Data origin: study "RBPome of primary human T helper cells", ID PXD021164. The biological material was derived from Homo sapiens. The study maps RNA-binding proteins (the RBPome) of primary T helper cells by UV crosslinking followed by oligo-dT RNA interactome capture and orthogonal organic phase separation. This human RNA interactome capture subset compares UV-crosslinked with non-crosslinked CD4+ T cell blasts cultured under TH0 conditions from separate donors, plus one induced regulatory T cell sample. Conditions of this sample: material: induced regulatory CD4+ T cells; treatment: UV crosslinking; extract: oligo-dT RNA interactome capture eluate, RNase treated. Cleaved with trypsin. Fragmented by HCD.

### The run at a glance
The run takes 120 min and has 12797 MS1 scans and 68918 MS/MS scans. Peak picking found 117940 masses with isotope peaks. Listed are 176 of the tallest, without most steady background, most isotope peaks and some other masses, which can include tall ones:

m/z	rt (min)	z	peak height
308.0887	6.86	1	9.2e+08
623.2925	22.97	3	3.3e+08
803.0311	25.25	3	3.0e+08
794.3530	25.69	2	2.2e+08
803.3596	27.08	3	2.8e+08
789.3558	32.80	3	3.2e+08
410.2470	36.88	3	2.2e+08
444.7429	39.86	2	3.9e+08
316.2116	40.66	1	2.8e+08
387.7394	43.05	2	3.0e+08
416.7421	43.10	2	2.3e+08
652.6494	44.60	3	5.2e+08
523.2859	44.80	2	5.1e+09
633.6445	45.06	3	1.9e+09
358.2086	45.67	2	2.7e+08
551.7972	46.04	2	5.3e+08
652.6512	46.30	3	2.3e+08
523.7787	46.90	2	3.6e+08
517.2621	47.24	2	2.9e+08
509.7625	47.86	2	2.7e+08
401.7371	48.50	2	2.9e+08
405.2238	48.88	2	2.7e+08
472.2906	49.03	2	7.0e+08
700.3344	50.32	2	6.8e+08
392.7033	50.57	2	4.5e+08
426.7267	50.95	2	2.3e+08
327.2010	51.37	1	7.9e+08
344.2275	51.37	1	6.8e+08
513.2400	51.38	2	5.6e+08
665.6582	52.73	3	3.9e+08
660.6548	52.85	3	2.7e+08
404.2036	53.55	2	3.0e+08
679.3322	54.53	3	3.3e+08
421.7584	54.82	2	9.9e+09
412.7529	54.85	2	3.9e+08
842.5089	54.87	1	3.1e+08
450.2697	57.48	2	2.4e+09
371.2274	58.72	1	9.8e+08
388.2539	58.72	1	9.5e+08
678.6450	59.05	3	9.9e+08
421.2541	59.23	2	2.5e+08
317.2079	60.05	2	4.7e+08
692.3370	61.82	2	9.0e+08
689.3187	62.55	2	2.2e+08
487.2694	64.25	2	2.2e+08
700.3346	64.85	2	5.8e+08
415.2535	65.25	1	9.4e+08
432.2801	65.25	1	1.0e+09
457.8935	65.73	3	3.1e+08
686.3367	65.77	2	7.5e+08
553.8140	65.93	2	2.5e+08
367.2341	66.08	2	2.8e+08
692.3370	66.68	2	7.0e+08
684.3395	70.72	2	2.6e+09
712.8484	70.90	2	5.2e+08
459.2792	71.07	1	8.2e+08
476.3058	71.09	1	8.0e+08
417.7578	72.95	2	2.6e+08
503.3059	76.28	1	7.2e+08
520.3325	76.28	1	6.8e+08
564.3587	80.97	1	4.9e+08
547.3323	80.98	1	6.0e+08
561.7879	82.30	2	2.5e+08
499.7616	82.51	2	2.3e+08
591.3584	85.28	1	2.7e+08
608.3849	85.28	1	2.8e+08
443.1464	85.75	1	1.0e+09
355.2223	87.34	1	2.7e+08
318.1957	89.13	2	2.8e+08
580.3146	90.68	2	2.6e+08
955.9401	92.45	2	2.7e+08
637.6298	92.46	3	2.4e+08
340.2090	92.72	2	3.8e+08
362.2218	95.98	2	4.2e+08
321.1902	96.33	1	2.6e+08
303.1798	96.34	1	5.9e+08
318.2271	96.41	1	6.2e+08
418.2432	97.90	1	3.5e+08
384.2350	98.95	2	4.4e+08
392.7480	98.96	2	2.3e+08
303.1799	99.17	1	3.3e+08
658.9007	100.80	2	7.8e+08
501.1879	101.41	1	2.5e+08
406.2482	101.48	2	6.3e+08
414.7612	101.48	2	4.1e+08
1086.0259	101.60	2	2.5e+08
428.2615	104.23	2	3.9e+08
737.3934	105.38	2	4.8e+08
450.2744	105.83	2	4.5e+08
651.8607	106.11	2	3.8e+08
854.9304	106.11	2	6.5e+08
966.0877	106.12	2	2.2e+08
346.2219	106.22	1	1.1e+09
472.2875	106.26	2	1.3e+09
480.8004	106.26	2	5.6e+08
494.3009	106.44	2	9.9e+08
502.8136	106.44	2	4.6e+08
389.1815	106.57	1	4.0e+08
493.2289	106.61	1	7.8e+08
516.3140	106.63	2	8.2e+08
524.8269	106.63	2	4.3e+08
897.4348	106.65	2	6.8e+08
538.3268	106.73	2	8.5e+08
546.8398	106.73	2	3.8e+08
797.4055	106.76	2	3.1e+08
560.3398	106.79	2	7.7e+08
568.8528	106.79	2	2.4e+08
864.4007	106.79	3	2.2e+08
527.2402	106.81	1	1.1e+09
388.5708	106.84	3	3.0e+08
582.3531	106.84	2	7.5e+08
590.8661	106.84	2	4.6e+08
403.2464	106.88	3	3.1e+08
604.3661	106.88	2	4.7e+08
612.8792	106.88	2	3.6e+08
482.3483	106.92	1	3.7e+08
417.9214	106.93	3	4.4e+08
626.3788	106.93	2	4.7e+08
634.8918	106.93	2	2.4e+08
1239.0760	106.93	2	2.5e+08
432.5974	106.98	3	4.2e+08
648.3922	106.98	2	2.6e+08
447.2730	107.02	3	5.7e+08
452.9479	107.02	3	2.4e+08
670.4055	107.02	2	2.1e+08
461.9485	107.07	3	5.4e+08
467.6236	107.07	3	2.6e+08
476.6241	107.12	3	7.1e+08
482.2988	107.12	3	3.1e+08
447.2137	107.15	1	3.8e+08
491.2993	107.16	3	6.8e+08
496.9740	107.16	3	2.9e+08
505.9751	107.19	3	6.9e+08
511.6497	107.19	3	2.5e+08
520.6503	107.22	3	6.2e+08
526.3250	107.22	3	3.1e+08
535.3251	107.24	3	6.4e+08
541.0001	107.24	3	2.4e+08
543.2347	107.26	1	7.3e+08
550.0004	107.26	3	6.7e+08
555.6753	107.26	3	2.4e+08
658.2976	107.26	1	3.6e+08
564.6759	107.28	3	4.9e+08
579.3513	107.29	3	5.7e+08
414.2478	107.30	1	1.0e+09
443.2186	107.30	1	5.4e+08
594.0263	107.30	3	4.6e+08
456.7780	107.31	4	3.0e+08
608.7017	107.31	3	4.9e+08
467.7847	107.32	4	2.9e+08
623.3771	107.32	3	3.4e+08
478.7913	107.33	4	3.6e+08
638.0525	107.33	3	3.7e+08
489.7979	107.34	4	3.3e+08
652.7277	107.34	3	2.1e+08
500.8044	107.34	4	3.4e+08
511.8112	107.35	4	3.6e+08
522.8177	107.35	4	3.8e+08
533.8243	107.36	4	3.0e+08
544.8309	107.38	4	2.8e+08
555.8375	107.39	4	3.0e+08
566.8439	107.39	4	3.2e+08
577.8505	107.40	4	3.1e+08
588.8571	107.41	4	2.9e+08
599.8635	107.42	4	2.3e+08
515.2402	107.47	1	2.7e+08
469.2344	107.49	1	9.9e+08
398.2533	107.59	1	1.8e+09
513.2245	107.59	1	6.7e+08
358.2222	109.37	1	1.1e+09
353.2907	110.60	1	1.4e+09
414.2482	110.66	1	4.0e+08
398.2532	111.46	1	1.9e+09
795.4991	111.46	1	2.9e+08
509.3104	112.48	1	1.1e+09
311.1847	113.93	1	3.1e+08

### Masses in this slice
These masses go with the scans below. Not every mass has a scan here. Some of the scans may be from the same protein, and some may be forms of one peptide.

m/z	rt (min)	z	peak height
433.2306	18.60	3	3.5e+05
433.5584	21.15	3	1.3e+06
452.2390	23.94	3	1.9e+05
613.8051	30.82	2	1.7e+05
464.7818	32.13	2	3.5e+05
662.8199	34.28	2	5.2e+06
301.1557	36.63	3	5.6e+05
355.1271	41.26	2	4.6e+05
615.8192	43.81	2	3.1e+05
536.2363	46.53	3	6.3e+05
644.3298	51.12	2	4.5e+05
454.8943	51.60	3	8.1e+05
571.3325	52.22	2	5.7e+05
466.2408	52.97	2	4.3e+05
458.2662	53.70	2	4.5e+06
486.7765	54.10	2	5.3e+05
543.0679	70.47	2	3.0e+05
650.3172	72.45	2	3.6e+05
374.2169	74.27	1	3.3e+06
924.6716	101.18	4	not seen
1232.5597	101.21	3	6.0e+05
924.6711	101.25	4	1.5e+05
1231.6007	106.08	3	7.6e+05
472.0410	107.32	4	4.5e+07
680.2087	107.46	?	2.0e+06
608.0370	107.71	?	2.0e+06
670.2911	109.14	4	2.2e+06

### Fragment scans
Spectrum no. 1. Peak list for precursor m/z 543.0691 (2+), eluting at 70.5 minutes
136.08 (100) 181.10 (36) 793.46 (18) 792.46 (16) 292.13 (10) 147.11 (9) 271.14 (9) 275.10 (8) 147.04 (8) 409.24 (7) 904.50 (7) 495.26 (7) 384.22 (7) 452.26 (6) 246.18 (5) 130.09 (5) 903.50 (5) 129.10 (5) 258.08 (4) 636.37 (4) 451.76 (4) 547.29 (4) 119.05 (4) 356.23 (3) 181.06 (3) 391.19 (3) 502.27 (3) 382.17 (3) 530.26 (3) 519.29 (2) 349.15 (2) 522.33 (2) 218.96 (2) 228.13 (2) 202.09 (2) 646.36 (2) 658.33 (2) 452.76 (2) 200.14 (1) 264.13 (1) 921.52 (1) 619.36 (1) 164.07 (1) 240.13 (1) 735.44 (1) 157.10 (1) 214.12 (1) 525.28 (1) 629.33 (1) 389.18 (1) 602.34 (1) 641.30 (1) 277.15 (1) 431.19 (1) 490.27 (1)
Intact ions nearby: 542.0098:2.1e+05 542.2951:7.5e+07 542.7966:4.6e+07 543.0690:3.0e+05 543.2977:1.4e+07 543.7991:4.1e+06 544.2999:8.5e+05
Suggested sequence: no peptide assigned

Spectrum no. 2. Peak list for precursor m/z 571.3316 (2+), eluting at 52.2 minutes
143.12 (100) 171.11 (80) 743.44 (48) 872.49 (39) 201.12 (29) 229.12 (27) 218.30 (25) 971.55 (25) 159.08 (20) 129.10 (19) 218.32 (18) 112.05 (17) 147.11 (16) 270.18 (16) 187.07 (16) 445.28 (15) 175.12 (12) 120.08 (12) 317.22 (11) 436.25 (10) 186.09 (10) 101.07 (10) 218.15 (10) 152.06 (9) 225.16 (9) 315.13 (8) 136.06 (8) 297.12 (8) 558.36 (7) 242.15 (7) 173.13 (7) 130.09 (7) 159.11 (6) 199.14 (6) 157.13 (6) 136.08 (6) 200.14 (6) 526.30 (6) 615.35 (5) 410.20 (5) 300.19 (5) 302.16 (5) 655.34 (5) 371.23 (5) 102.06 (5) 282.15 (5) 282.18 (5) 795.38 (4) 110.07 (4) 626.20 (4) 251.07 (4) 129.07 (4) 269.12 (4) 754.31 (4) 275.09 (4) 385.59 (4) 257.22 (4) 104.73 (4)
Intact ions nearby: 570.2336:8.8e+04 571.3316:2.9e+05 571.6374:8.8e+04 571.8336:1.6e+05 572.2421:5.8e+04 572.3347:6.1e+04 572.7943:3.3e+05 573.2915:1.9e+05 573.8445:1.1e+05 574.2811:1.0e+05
Suggested sequence: AVVEGQLQVAK
Probability: 99%
Marked peaks:
101.07 → Imm-Q
102.06 → Imm-E
129.10 → y1-H2O
130.09 → y1-NH3
143.12 → a2
147.11 → y1
159.08 → EG-CO internal
171.11 → b2
186.09 → GQ internal
187.07 → EG internal
199.14 → VV internal
200.14 → y2-H2O
201.12 → y2-NH3
218.15 → y2
229.12 → VE internal
242.15 → QL internal
270.18 → b3
297.12 → EGQ-H2O internal
300.19 → y3-NH3
315.13 → EGQ internal
317.22 → y3
445.28 → y4
558.36 → y5
743.44 → y7
872.49 → y8
971.55 → y9

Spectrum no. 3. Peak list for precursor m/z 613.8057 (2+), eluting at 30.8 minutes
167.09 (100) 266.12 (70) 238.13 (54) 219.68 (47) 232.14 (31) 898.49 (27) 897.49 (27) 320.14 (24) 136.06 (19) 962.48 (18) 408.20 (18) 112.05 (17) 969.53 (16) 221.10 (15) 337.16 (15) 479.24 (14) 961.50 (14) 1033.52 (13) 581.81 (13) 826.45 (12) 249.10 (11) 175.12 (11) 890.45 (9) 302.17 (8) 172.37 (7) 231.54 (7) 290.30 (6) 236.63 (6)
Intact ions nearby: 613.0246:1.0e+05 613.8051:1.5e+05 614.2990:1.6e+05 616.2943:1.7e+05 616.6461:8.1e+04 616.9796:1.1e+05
Suggested sequence: H[Carbamidomethyl]AAAALAAM[Oxidation]NGR
Probability: 50%
Runners-up: [Carbamidomethyl]-HAAAALAAM[Oxidation]NGR 20%
The fragments leave the site open.
Marked peaks under the best match:
167.09 → a1
175.12 → y1
232.14 → y2
238.13 → a2
266.12 → b2
337.16 → b3
408.20 → b4
479.24 → b5
581.81 → precursor-CH4SO 2+
890.45 → y9
897.49 → y10-CH4SO
961.50 → y10

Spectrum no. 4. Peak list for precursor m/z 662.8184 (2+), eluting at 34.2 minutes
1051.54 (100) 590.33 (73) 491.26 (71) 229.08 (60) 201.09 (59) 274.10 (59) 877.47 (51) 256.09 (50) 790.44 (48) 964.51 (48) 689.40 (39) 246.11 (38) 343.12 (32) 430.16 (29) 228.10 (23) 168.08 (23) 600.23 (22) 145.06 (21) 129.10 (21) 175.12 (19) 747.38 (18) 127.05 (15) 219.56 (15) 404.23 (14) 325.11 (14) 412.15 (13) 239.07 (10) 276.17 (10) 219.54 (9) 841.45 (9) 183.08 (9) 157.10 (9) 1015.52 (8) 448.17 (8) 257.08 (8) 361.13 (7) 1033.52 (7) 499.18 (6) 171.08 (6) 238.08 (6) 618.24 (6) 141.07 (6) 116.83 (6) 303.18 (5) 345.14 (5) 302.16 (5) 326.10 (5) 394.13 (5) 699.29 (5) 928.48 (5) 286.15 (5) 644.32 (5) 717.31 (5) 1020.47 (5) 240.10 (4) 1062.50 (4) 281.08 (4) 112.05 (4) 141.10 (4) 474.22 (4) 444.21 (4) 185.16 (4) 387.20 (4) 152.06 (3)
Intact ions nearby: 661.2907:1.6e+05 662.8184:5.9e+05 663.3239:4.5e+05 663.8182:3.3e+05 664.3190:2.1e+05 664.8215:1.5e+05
Suggested sequence: [Carbamidomethyl]-DTSSSTVVSTQR
Probability: 60%
Runners-up: D[Carbamidomethyl]TSSSTVVSTQR 10%
The fragments leave the site open.
Marked peaks under the best match:
145.06 → a1
175.12 → y1
246.11 → a2
256.09 → b2-H2O
274.10 → b2
286.15 → y2-NH3
303.18 → y2
343.12 → b3-H2O
361.13 → b3
387.20 → y3-NH3
404.23 → y3
430.16 → b4-H2O
448.17 → b4
491.26 → y4
590.33 → y5
618.24 → b6-H2O
689.40 → y6
717.31 → b7-H2O
790.44 → y7
877.47 → y8
964.51 → y9
1033.52 → y10-H2O
1051.54 → y10

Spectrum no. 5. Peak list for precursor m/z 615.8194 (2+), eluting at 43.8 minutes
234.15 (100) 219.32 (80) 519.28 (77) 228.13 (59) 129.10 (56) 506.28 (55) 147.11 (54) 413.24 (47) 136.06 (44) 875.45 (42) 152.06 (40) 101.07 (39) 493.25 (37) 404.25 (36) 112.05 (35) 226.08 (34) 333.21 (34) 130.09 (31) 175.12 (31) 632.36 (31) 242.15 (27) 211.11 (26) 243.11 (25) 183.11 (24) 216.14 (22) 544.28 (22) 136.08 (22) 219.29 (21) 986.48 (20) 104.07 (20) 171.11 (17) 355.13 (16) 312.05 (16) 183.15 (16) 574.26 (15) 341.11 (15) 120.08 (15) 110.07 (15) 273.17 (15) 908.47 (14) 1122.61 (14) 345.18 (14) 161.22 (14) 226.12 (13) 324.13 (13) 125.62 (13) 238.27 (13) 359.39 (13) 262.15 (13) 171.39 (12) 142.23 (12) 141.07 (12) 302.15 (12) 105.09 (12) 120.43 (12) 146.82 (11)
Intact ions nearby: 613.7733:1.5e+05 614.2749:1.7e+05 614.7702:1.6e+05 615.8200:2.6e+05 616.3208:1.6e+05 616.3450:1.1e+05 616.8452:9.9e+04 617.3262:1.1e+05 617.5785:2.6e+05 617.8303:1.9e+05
Suggested sequence: LNQDQLDAVSK
Probability: 99%
Marked peaks:
101.07 → Imm-Q
129.10 → y1-H2O
130.09 → y1-NH3
147.11 → y1
211.11 → b2-NH3
216.14 → y2-H2O
228.13 → b2
234.15 → y2
333.21 → y3
404.25 → y4
493.25 → y9-H2O 2+
519.28 → y5
632.36 → y6
875.45 → y8
986.48 → y9-NH3

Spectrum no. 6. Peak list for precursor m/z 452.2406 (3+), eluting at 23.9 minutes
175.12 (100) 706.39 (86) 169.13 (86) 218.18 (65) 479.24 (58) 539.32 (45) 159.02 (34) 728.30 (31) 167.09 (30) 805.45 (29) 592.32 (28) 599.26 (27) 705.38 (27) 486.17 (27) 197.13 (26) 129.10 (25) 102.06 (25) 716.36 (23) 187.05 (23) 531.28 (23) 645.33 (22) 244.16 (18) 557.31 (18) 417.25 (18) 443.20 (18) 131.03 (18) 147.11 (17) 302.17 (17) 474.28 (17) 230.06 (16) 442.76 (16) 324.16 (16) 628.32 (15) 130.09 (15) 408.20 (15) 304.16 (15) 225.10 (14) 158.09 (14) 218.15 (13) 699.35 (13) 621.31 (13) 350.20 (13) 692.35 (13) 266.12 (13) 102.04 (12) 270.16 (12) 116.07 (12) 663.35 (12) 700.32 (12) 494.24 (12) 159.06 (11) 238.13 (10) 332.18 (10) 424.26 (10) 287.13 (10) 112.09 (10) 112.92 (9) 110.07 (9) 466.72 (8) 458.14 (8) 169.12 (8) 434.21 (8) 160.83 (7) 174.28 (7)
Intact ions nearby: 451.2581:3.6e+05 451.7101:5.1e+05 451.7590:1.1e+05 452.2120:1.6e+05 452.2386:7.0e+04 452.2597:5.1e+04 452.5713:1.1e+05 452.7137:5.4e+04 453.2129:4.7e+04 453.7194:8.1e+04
Suggested sequence: H[Carbamidomethyl]AAAALAAM[Oxidation]NGRK
Probability: 65%
Runners-up: [Carbamidomethyl]-HAAAALAAM[Oxidation]NGRK 5%
The fragments leave the site open.
Marked peaks under the best match:
110.07 → Imm-H
112.09 → Imm-R-NH3
129.10 → y1-H2O
130.09 → y1-NH3
147.11 → y1
167.09 → a1
238.13 → a2
266.12 → b2
332.18 → b7 2+
408.20 → b4
474.28 → y4
479.24 → b5
557.31 → y5-CH4SO
592.32 → b6
621.31 → y5
663.35 → b7
692.35 → y6

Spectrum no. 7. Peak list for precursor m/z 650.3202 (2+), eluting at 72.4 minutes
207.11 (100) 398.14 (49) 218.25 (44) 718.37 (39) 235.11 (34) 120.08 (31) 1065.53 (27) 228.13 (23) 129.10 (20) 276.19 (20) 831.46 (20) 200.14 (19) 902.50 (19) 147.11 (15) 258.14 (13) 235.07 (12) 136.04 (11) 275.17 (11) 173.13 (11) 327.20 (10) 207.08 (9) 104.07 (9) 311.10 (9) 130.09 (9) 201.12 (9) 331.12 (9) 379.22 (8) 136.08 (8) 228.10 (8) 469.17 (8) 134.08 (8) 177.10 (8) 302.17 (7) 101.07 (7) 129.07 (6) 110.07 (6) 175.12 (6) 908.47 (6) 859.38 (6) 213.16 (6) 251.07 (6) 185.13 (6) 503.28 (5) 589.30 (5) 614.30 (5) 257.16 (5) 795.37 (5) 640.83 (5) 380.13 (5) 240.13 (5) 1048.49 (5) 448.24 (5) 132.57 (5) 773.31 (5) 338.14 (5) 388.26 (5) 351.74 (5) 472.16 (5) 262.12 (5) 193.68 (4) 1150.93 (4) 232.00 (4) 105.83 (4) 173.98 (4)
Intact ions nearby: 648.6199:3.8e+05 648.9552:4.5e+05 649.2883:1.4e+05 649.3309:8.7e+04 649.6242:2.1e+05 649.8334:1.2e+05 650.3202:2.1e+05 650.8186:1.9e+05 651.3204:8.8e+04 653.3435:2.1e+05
Suggested sequence: SFM[Dioxidation]ALSQDIQK
Probability: 90%
Marked peaks:
101.07 → Imm-Q
120.08 → Imm-F
129.10 → y1-H2O
130.09 → y1-NH3
147.11 → y1
173.13 → LS-CO internal
185.13 → AL internal
201.12 → LS internal
207.08 → M[Dioxidation]A-CO internal
207.11 → a2
235.07 → M[Dioxidation]A internal
235.11 → b2
257.16 → y2-H2O
258.14 → y2-NH3
275.17 → y2
311.10 → FM[Dioxidation] internal
331.12 → SQD internal
388.26 → y3
398.14 → b3
469.17 → b4
503.28 → y4
718.37 → y6
831.46 → y7
902.50 → y8
1048.49 → y9-NH3
1065.53 → y9

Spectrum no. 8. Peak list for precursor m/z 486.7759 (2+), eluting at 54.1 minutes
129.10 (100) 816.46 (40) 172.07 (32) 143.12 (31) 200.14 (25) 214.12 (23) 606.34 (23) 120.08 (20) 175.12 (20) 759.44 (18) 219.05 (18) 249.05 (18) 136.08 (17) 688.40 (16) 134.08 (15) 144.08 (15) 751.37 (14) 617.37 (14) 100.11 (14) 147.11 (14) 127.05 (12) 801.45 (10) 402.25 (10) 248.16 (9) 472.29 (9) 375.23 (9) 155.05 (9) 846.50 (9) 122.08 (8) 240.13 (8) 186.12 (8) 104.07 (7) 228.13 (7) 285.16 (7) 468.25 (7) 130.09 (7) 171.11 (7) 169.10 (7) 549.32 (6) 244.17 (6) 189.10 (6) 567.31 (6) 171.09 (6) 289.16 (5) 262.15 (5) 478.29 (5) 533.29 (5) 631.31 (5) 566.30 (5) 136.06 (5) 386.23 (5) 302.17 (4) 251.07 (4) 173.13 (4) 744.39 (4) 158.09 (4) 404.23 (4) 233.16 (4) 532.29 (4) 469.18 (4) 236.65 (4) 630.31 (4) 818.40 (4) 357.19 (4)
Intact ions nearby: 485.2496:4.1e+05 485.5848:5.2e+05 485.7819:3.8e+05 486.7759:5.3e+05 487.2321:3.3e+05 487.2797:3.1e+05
Suggested sequence: [Carbamidomethyl]-VGAAEIISR
Probability: 85%
Marked peaks:
129.10 → a1
158.09 → y1-NH3
175.12 → y1
186.12 → a2
214.12 → b2
262.15 → y2
285.16 → b3
375.23 → y3
617.37 → y5
688.40 → y6
759.44 → y7
816.46 → y8

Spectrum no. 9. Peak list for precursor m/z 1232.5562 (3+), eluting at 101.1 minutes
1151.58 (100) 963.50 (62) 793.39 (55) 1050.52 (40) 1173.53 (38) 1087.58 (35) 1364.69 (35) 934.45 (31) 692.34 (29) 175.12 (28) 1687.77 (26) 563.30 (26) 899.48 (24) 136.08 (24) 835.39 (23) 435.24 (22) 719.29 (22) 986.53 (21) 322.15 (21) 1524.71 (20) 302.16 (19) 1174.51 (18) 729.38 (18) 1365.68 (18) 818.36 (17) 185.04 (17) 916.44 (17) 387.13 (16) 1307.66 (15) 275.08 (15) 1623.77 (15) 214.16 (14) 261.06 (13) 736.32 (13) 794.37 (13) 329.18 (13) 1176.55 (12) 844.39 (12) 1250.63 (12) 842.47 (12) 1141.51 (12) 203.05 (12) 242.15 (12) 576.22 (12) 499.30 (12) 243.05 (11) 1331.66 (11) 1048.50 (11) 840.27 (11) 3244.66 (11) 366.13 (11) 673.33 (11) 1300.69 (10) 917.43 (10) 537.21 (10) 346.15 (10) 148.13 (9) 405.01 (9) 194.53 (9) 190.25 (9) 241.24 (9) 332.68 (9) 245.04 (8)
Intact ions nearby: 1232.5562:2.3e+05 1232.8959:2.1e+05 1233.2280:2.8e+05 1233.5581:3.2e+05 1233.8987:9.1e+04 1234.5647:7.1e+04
Suggested sequence: QLSYDEVVNQSSPSNC[Carbamidomethyl]TVYC[Carbamidomethyl]GGVTSGLTEQLM[Oxidation]R
Probability: 99%
Marked peaks:
136.08 → Imm-Y
175.12 → y1
214.16 → a2
242.15 → b2
275.08 → NC[Carbamidomethyl] internal
322.15 → y2
329.18 → b3
366.13 → SYD internal
435.24 → y3
499.30 → y4-CH4SO
563.30 → y4
692.34 → y5
719.29 → b6-NH3
736.32 → b6
793.39 → y6
818.36 → b7-NH3
835.39 → b7
842.47 → y7-CH4SO
844.39 → y15 2+
916.44 → b8-H2O
917.43 → b8-NH3
934.45 → b8
963.50 → y8
986.53 → y9-CH4SO
1048.50 → b9
1050.52 → y9
1087.58 → y10-CH4SO
1151.58 → y10
1173.53 → y21 2+
1176.55 → b10
1250.63 → y11
1300.69 → y13-CH4SO
1307.66 → y12
1364.69 → y13
1524.71 → y14
1687.77 → y15

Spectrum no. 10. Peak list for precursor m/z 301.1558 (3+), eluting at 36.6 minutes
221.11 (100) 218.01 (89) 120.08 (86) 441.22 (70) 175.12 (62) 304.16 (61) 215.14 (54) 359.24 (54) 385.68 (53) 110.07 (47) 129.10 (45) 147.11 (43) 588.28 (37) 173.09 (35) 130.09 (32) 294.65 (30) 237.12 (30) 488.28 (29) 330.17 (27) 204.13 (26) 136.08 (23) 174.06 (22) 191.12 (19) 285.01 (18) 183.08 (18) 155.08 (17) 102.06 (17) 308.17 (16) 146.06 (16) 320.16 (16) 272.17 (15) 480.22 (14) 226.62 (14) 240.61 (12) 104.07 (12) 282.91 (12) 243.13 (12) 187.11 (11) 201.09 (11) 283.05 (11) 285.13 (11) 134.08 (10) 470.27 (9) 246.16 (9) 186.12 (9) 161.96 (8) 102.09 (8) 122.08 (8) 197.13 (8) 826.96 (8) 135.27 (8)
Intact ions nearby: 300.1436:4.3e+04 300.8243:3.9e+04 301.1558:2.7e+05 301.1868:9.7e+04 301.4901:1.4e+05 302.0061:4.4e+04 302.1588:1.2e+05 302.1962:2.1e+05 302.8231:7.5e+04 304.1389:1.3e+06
Suggested sequence: LEAFHER
Probability: 99%
Marked peaks:
102.06 → Imm-E
110.07 → Imm-H
120.08 → Imm-F
173.09 → EA-CO internal
175.12 → y1
183.08 → EA-H2O internal
201.09 → EA internal
215.14 → a2
221.11 → y3 2+
243.13 → b2
285.13 → FH internal
294.65 → y4 2+
304.16 → y2
330.17 → y5 2+
385.68 → y6-H2O 2+
441.22 → y3
588.28 → y4

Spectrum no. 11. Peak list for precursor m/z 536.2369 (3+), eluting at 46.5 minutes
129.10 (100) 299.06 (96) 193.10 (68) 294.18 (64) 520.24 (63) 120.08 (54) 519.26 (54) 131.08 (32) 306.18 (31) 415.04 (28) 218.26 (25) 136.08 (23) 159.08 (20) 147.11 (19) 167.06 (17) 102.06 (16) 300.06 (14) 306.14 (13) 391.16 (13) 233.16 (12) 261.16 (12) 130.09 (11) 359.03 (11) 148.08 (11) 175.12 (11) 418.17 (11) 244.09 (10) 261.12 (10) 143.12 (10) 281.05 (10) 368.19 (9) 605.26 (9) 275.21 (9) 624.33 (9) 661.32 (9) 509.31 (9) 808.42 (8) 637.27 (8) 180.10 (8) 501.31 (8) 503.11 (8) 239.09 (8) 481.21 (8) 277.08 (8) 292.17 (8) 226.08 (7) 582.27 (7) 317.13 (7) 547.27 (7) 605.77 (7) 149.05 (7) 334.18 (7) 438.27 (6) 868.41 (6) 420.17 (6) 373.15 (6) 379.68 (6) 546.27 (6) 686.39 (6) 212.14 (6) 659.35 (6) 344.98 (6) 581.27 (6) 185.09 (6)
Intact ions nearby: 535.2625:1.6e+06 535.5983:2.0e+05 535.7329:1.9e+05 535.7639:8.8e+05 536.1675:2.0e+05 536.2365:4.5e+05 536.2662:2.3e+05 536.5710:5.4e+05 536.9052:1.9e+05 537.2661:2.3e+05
Suggested sequence: [Carbamidomethyl]-YLM[Oxidation]EEDEDAYKK
Probability: 70%
Marked peaks:
102.06 → Imm-E
129.10 → y1-H2O
130.09 → y1-NH3
136.08 → Imm-Y
147.11 → y1
193.10 → a1
275.21 → y2
306.18 → a2
334.18 → b2
368.19 → y6-H2O 2+
438.27 → y3
481.21 → b3
509.31 → y4
605.26 → y10-CH4SO 2+
624.33 → y5
637.27 → y10 2+
868.41 → y7

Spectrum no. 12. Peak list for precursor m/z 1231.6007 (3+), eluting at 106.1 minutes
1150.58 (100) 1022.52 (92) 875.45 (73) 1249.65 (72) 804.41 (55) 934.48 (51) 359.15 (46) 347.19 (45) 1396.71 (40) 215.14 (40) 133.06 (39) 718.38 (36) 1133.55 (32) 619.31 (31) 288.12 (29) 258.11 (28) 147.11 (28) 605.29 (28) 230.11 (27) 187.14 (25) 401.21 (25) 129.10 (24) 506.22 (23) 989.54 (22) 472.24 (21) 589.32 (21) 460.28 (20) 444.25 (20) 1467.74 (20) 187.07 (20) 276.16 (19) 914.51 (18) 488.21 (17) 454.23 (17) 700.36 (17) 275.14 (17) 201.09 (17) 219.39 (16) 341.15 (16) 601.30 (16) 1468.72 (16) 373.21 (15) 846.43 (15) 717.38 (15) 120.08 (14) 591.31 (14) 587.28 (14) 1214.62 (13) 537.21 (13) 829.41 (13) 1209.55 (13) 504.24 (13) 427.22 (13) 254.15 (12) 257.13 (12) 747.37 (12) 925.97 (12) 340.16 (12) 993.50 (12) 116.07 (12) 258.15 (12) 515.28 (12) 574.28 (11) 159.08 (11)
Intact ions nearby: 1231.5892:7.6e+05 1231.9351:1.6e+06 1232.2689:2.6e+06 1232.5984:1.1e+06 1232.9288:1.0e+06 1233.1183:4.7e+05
Suggested sequence: none found

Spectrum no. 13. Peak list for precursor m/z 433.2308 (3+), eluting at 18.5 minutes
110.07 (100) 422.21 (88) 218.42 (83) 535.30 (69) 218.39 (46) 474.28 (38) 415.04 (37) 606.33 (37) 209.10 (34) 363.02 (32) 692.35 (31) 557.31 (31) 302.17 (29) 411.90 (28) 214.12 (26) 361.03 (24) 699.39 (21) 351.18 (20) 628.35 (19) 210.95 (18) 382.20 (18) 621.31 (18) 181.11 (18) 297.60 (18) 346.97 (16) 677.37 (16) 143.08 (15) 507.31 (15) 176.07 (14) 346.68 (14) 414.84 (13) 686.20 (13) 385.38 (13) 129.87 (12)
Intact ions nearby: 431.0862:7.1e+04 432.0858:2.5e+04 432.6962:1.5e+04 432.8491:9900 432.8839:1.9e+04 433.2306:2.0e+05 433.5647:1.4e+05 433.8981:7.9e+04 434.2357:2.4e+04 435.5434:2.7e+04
Suggested sequence: HAAAALAAM[Oxidation]NGRK
Probability: 99%
Marked peaks:
110.07 → Imm-H
143.08 → AA internal
181.11 → a2
209.10 → b2
214.12 → AAA internal
346.68 → y6 2+
351.18 → b4
382.20 → y7 2+
411.90 → precursor-CH4SO 3+
422.21 → b5
474.28 → y4
535.30 → b6
557.31 → y5-CH4SO
606.33 → b7
621.31 → y5
628.35 → y6-CH4SO
677.37 → b8
692.35 → y6
699.39 → y7-CH4SO

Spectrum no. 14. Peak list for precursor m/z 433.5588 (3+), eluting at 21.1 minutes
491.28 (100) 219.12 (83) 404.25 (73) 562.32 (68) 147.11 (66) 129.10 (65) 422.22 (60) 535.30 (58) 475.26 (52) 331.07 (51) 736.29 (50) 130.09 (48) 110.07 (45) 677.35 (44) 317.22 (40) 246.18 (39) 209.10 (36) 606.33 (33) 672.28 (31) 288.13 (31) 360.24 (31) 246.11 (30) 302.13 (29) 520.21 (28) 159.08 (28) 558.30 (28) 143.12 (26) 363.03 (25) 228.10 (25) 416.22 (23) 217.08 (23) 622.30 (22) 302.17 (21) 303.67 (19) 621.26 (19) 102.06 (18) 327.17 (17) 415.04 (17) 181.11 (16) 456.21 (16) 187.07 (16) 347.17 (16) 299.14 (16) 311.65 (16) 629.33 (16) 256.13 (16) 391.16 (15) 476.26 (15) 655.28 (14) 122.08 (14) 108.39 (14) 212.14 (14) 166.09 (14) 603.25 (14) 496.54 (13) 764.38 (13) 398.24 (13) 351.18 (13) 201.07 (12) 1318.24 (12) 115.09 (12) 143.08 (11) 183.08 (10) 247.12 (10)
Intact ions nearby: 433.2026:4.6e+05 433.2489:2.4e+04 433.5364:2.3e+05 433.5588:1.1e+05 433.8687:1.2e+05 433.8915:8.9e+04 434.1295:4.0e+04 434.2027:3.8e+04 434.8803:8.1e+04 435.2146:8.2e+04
Against scan 13, the neutral mass is about 0.98 Da heavier. The peaks in common include scan 13's b2, b4, b5, b6 and b7. Moved by the same mass, divided by the ion's charge: scan 13's y4 to 475.26, y5 to 622.30, y6 2+ to 347.17.
Suggested sequence: HAAAALAAM[Oxidation]N[Deamidated]GRK
Probability: 99%
Marked peaks:
110.07 → Imm-H
129.10 → y1-H2O
130.09 → y1-NH3
147.11 → y1
181.11 → a2
209.10 → b2
303.67 → b7 2+
311.65 → y5 2+
347.17 → y6 2+
351.18 → b4
360.24 → y3
422.22 → b5
475.26 → y4
535.30 → b6
558.30 → y5-CH4SO
606.33 → b7
622.30 → y5
764.38 → y7

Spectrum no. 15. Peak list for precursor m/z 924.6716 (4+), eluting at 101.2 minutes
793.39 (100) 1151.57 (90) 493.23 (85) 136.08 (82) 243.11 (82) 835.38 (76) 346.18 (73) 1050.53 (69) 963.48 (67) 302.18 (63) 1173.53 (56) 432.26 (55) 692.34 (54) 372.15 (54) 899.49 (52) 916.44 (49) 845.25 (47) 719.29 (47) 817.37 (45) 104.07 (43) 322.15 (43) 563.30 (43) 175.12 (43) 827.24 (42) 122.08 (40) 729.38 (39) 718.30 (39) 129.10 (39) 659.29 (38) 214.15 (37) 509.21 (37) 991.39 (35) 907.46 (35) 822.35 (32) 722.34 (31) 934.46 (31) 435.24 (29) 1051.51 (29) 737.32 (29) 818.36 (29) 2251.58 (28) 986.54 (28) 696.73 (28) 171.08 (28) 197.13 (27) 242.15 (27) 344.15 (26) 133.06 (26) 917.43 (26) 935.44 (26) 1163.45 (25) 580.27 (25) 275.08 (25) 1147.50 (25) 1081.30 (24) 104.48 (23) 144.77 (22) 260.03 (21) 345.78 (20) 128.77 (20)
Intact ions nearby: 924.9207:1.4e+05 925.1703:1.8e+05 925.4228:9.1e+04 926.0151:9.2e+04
The same neutral mass as scan 9, at another charge and at about the same time. Recurring here: scan 9's y2, y3, y4, y5, y6, y9, y10 and y21 2+.
Suggested sequence: QLSYDEVVNQSSPSNC[Carbamidomethyl]TVYC[Carbamidomethyl]GGVTSGLTEQLM[Oxidation]R
Probability: 90%
Marked peaks:
136.08 → Imm-Y
175.12 → y1
214.15 → a2
242.15 → b2
243.11 → NQ internal
275.08 → NC[Carbamidomethyl] internal
322.15 → y2
344.15 → DEV internal
435.24 → y3
563.30 → y4
659.29 → PSNC[Carbamidomethyl]TV internal
692.34 → y5
718.30 → b6-H2O
719.29 → b6-NH3
793.39 → y6
817.37 → b7-H2O
818.36 → b7-NH3
835.38 → b7
899.49 → y8-CH4SO
916.44 → b8-H2O
917.43 → b8-NH3
934.46 → b8
935.44 → y17-H2O 2+
1050.53 → y9
1151.57 → y10
1173.53 → y21 2+

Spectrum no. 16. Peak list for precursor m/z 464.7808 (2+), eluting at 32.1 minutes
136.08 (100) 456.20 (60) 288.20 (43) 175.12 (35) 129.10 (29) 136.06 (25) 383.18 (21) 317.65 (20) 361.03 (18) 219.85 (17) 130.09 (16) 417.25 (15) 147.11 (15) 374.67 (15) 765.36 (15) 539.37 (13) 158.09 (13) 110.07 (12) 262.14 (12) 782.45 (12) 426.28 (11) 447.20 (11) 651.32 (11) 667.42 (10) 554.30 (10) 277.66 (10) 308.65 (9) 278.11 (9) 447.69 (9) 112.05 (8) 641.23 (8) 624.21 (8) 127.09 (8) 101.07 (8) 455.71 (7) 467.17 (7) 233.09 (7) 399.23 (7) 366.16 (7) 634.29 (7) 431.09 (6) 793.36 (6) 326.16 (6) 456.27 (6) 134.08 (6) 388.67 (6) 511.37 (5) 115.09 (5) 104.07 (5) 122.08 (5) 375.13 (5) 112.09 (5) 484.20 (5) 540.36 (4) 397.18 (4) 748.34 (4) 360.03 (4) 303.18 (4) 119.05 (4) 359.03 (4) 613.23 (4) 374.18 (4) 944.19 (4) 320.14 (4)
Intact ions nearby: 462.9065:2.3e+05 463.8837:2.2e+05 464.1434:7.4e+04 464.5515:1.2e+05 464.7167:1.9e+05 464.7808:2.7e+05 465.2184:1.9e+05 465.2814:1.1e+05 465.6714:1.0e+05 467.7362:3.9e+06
Suggested sequence: [Carbamidomethyl]-RLVIQDK
Probability: 30%
Marked peaks:
101.07 → Imm-Q
112.09 → Imm-R-NH3
129.10 → y1-H2O
130.09 → y1-NH3
147.11 → y1
262.14 → y2
426.28 → b3
456.27 → precursor-NH3 2+
511.37 → a4
539.37 → b4
667.42 → b5
782.45 → b6

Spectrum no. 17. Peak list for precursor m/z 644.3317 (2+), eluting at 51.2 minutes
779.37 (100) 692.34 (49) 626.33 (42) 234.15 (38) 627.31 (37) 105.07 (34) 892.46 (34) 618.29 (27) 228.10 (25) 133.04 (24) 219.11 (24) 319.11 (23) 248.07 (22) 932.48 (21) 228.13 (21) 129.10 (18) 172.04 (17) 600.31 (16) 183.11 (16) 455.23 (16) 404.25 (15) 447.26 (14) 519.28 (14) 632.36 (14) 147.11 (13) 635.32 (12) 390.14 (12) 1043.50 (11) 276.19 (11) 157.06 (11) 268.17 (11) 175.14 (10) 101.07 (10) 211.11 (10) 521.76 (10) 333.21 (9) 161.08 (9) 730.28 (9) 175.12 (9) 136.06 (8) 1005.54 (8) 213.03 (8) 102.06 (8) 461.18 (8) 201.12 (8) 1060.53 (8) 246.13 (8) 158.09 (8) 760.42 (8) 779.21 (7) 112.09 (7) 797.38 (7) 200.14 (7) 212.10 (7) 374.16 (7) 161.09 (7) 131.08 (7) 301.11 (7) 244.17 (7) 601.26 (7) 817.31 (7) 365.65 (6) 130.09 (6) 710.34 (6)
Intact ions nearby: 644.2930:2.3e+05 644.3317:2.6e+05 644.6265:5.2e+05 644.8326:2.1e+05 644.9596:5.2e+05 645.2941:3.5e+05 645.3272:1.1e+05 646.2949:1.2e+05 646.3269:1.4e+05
Relative to scan 5, the neutral mass is about 57.02 Da heavier. The peaks in common include that scan's b2, y1, y2, y3, y4, y5 and y6. Moved by the same mass: scan 5's y8 to 932.48.
Suggested sequence: LNQD[Carbamidomethyl]QLDAVSK
Probability: 90%
Marked peaks:
101.07 → Imm-Q
129.10 → y1-H2O
130.09 → y1-NH3
147.11 → y1
200.14 → a2
211.11 → b2-NH3
228.13 → b2
234.15 → y2
333.21 → y3
404.25 → y4
519.28 → y5
521.76 → y9-H2O 2+
632.36 → y6
635.32 → precursor-H2O 2+
760.42 → y7
932.48 → y8
1043.50 → y9-NH3
1060.53 → y9

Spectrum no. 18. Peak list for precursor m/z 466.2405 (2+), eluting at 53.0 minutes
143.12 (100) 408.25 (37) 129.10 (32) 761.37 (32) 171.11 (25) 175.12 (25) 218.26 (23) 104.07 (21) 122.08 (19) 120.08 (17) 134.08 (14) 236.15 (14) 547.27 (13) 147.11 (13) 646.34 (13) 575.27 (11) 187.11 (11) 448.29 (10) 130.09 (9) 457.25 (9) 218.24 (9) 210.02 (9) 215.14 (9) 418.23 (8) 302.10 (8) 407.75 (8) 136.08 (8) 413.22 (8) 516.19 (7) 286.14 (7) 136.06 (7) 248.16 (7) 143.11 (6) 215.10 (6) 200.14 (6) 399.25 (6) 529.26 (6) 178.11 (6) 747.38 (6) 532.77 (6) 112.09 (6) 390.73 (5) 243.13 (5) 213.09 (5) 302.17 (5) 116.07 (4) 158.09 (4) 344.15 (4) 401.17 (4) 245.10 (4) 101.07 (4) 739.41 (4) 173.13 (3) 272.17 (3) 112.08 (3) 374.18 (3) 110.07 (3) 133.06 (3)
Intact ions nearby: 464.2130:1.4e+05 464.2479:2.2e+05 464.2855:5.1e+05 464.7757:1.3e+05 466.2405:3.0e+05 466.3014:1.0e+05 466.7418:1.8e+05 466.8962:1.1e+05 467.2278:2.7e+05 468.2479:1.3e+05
Suggested sequence: GLDVED[Carbamidomethyl]VK
Probability: 65%
Runners-up: GLDVE[Carbamidomethyl]DVK 5%
The fragments leave the site open.
Marked peaks under the best match:
129.10 → y1-H2O
130.09 → y1-NH3
143.12 → a2
147.11 → y1
171.11 → b2
286.14 → b3
401.17 → VED[Carbamidomethyl] internal
418.23 → y3
516.19 → DVED[Carbamidomethyl] internal
529.26 → y4-H2O
547.27 → y4
646.34 → y5
761.37 → y6

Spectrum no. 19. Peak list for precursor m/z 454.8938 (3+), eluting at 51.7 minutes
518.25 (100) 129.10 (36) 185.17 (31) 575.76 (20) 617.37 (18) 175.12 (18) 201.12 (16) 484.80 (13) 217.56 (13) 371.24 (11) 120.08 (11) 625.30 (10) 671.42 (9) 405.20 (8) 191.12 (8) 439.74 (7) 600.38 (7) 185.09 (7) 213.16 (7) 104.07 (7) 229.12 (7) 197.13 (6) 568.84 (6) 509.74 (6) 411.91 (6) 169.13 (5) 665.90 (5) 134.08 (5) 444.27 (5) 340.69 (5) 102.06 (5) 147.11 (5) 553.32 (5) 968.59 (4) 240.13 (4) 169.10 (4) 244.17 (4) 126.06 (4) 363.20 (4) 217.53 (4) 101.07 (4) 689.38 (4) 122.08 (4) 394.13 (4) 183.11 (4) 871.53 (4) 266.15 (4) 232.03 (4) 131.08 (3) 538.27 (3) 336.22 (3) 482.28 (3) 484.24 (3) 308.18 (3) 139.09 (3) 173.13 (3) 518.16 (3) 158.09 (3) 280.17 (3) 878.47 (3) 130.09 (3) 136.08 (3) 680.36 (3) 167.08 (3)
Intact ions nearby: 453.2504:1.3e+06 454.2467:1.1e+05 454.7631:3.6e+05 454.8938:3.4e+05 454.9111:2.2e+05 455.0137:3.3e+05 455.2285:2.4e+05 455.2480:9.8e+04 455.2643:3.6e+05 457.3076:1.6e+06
Suggested sequence: LVDPERDM[Dioxidation]SLR
Probability: 90%
Marked peaks:
102.06 → Imm-E
158.09 → y1-NH3
175.12 → y1
185.17 → a2
213.16 → b2
405.20 → y6 2+
509.74 → y8-NH3 2+
518.25 → y8 2+
538.27 → y4
575.76 → y9 2+
625.30 → y10 2+

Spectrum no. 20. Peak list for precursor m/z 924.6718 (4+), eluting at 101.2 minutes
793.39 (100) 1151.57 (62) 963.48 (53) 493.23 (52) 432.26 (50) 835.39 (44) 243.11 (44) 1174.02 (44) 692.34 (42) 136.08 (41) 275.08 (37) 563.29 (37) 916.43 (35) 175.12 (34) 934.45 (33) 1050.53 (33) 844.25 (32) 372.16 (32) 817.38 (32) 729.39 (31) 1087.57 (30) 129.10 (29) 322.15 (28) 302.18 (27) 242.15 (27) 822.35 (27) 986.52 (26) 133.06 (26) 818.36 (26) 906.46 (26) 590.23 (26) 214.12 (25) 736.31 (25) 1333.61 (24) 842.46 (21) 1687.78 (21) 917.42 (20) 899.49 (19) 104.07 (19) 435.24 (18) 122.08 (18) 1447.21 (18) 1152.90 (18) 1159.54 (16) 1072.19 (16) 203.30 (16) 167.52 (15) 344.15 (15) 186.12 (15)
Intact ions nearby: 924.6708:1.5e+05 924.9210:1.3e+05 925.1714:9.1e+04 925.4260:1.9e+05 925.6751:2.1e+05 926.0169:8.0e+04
The same precursor as scan 15 and at about the same time. The peaks in common include that scan's y1, y2, y3, y4, y5, y6, y9 and y10.
Suggested sequence: QLSYDEVVNQSSPSNC[Carbamidomethyl]TVYC[Carbamidomethyl]GGVTSGLTEQLM[Oxidation]R
Probability: 90%
Marked peaks:
136.08 → Imm-Y
175.12 → y1
214.12 → VN internal
242.15 → b2
243.11 → NQ internal
275.08 → NC[Carbamidomethyl] internal
322.15 → y2
344.15 → DEV internal
435.24 → y3
563.29 → y4
590.23 → b5-NH3
692.34 → y5
729.39 → y6-CH4SO
736.31 → b6
793.39 → y6
817.38 → b7-H2O
818.36 → b7-NH3
835.39 → b7
899.49 → y8-CH4SO
906.46 → y7
916.43 → b8-H2O
917.42 → b8-NH3
934.45 → b8
963.48 → y8
1050.53 → y9
1087.57 → y10-CH4SO
1151.57 → y10
1159.54 → b10-NH3
1333.61 → b12-NH3
1687.78 → y15

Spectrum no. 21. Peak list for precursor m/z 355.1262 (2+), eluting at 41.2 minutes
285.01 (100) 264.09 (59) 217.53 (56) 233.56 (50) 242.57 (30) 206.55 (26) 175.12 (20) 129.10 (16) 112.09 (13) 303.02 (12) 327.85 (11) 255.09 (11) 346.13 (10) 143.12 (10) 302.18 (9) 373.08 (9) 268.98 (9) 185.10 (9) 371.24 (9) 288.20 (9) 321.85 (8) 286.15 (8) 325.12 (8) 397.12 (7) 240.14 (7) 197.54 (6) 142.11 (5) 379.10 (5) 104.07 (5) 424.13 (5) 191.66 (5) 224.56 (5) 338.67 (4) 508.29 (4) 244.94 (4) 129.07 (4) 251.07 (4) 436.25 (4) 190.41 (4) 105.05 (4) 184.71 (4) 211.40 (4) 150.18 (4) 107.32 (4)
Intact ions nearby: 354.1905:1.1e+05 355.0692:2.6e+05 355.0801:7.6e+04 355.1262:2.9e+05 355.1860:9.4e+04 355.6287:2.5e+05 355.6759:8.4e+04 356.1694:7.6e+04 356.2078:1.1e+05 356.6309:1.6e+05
Suggested sequence: none found

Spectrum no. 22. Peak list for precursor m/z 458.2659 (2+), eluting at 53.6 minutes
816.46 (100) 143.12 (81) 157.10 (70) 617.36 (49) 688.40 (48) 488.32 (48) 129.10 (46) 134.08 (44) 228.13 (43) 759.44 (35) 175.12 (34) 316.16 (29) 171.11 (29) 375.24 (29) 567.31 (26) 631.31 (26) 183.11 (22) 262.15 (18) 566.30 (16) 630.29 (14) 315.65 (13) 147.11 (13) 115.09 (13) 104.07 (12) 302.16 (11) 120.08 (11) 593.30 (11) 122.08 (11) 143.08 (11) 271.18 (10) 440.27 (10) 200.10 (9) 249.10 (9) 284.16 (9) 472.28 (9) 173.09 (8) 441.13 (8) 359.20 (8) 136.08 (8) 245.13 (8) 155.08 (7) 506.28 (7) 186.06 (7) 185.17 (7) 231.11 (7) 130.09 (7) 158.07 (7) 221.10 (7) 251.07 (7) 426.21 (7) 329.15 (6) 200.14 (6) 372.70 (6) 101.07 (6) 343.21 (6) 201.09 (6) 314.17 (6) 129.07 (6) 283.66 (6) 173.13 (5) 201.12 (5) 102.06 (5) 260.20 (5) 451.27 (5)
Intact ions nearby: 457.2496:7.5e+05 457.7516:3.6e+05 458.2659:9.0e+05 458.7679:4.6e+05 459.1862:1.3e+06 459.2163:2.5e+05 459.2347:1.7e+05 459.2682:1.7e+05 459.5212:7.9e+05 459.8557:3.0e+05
Relative to scan 8, this peptide measures about 57.02 Da lighter. The peaks in common include scan 8's y1, y2, y3, y5, y6, y7 and y8. Moved by the same mass: that scan's b2 to 157.10, b3 to 228.13.
Suggested sequence: VGAAEIISR
Probability: 99%
Marked peaks:
101.07 → GA-CO internal
102.06 → Imm-E
115.09 → AA-CO internal
129.07 → GA internal
129.10 → a2
143.08 → AA internal
157.10 → b2
173.09 → AE-CO internal
173.13 → IS-CO internal
175.12 → y1
183.11 → IS-H2O internal
200.10 → GAA internal
200.14 → a3
201.09 → AE internal
201.12 → IS internal
228.13 → b3
245.13 → y2-NH3
262.15 → y2
314.17 → AEI internal
329.15 → GAAE internal
375.24 → y3
488.32 → y4
617.36 → y5
688.40 → y6
759.44 → y7
816.46 → y8

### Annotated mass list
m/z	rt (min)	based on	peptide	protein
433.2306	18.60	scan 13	HAAAALAAM[Oxidation]NGRK	TIA1
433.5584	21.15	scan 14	HAAAALAAM[Oxidation]N[Deamidated]GRK	TIA1
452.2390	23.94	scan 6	H[Carbamidomethyl]AAAALAAM[Oxidation]NGRK (uncertain)	TIA1, if the peptide is right
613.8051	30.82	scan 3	H[Carbamidomethyl]AAAALAAM[Oxidation]NGR (uncertain)	TIA1, if the peptide is right
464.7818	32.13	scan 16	[Carbamidomethyl]-RLVIQDK (only a guess)	RPL5, if the peptide is right
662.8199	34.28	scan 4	[Carbamidomethyl]-DTSSSTVVSTQR (uncertain)	TIA1, if the peptide is right
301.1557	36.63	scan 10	LEAFHER	SAFB2
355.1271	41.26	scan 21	not assigned	-
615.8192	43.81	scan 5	LNQDQLDAVSK	CAPRIN1
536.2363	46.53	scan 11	[Carbamidomethyl]-YLM[Oxidation]EEDEDAYKK (uncertain)	RPL5, if the peptide is right
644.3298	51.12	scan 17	LNQD[Carbamidomethyl]QLDAVSK	CAPRIN1
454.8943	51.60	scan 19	LVDPERDM[Dioxidation]SLR	CAPRIN1
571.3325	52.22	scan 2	AVVEGQLQVAK	C11orf68
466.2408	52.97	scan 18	GLDVED[Carbamidomethyl]VK (uncertain)	DDX17 (or a close relative), if the peptide is right
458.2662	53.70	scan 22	VGAAEIISR	SF3B1
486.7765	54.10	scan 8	[Carbamidomethyl]-VGAAEIISR	SF3B1
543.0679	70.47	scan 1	not assigned	-
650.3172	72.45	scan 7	SFM[Dioxidation]ALSQDIQK	CAPRIN1
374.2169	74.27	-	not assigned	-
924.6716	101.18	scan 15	QLSYDEVVNQSSPSNC[Carbamidomethyl]TVYC[Carbamidomethyl]GGVTSGLTEQLM[Oxidation]R	TIA1
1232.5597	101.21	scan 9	QLSYDEVVNQSSPSNC[Carbamidomethyl]TVYC[Carbamidomethyl]GGVTSGLTEQLM[Oxidation]R	TIA1
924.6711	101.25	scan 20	QLSYDEVVNQSSPSNC[Carbamidomethyl]TVYC[Carbamidomethyl]GGVTSGLTEQLM[Oxidation]R	TIA1
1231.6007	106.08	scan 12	not assigned	-
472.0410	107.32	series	probably an ethoxylated polymer, one of a series with steps of C2H4O	-
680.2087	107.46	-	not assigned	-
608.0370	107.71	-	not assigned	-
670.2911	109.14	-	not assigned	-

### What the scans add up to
- Scans 5, 7, 17 and 19: 3 peptides of Caprin-1 (CAPRIN1, Q14444). These scans cover residues 88-98, 115-125 and 192-202 of its 709 residues.
- Scans 9, 13, 14, 15 and 20: 2 peptides of Cytotoxic granule associated RNA binding protein TIA1 (TIA1, P31483). These scans cover residues 58-70 and 199-231 of its 386 residues. Scans 3, 4 and 6 may belong here too.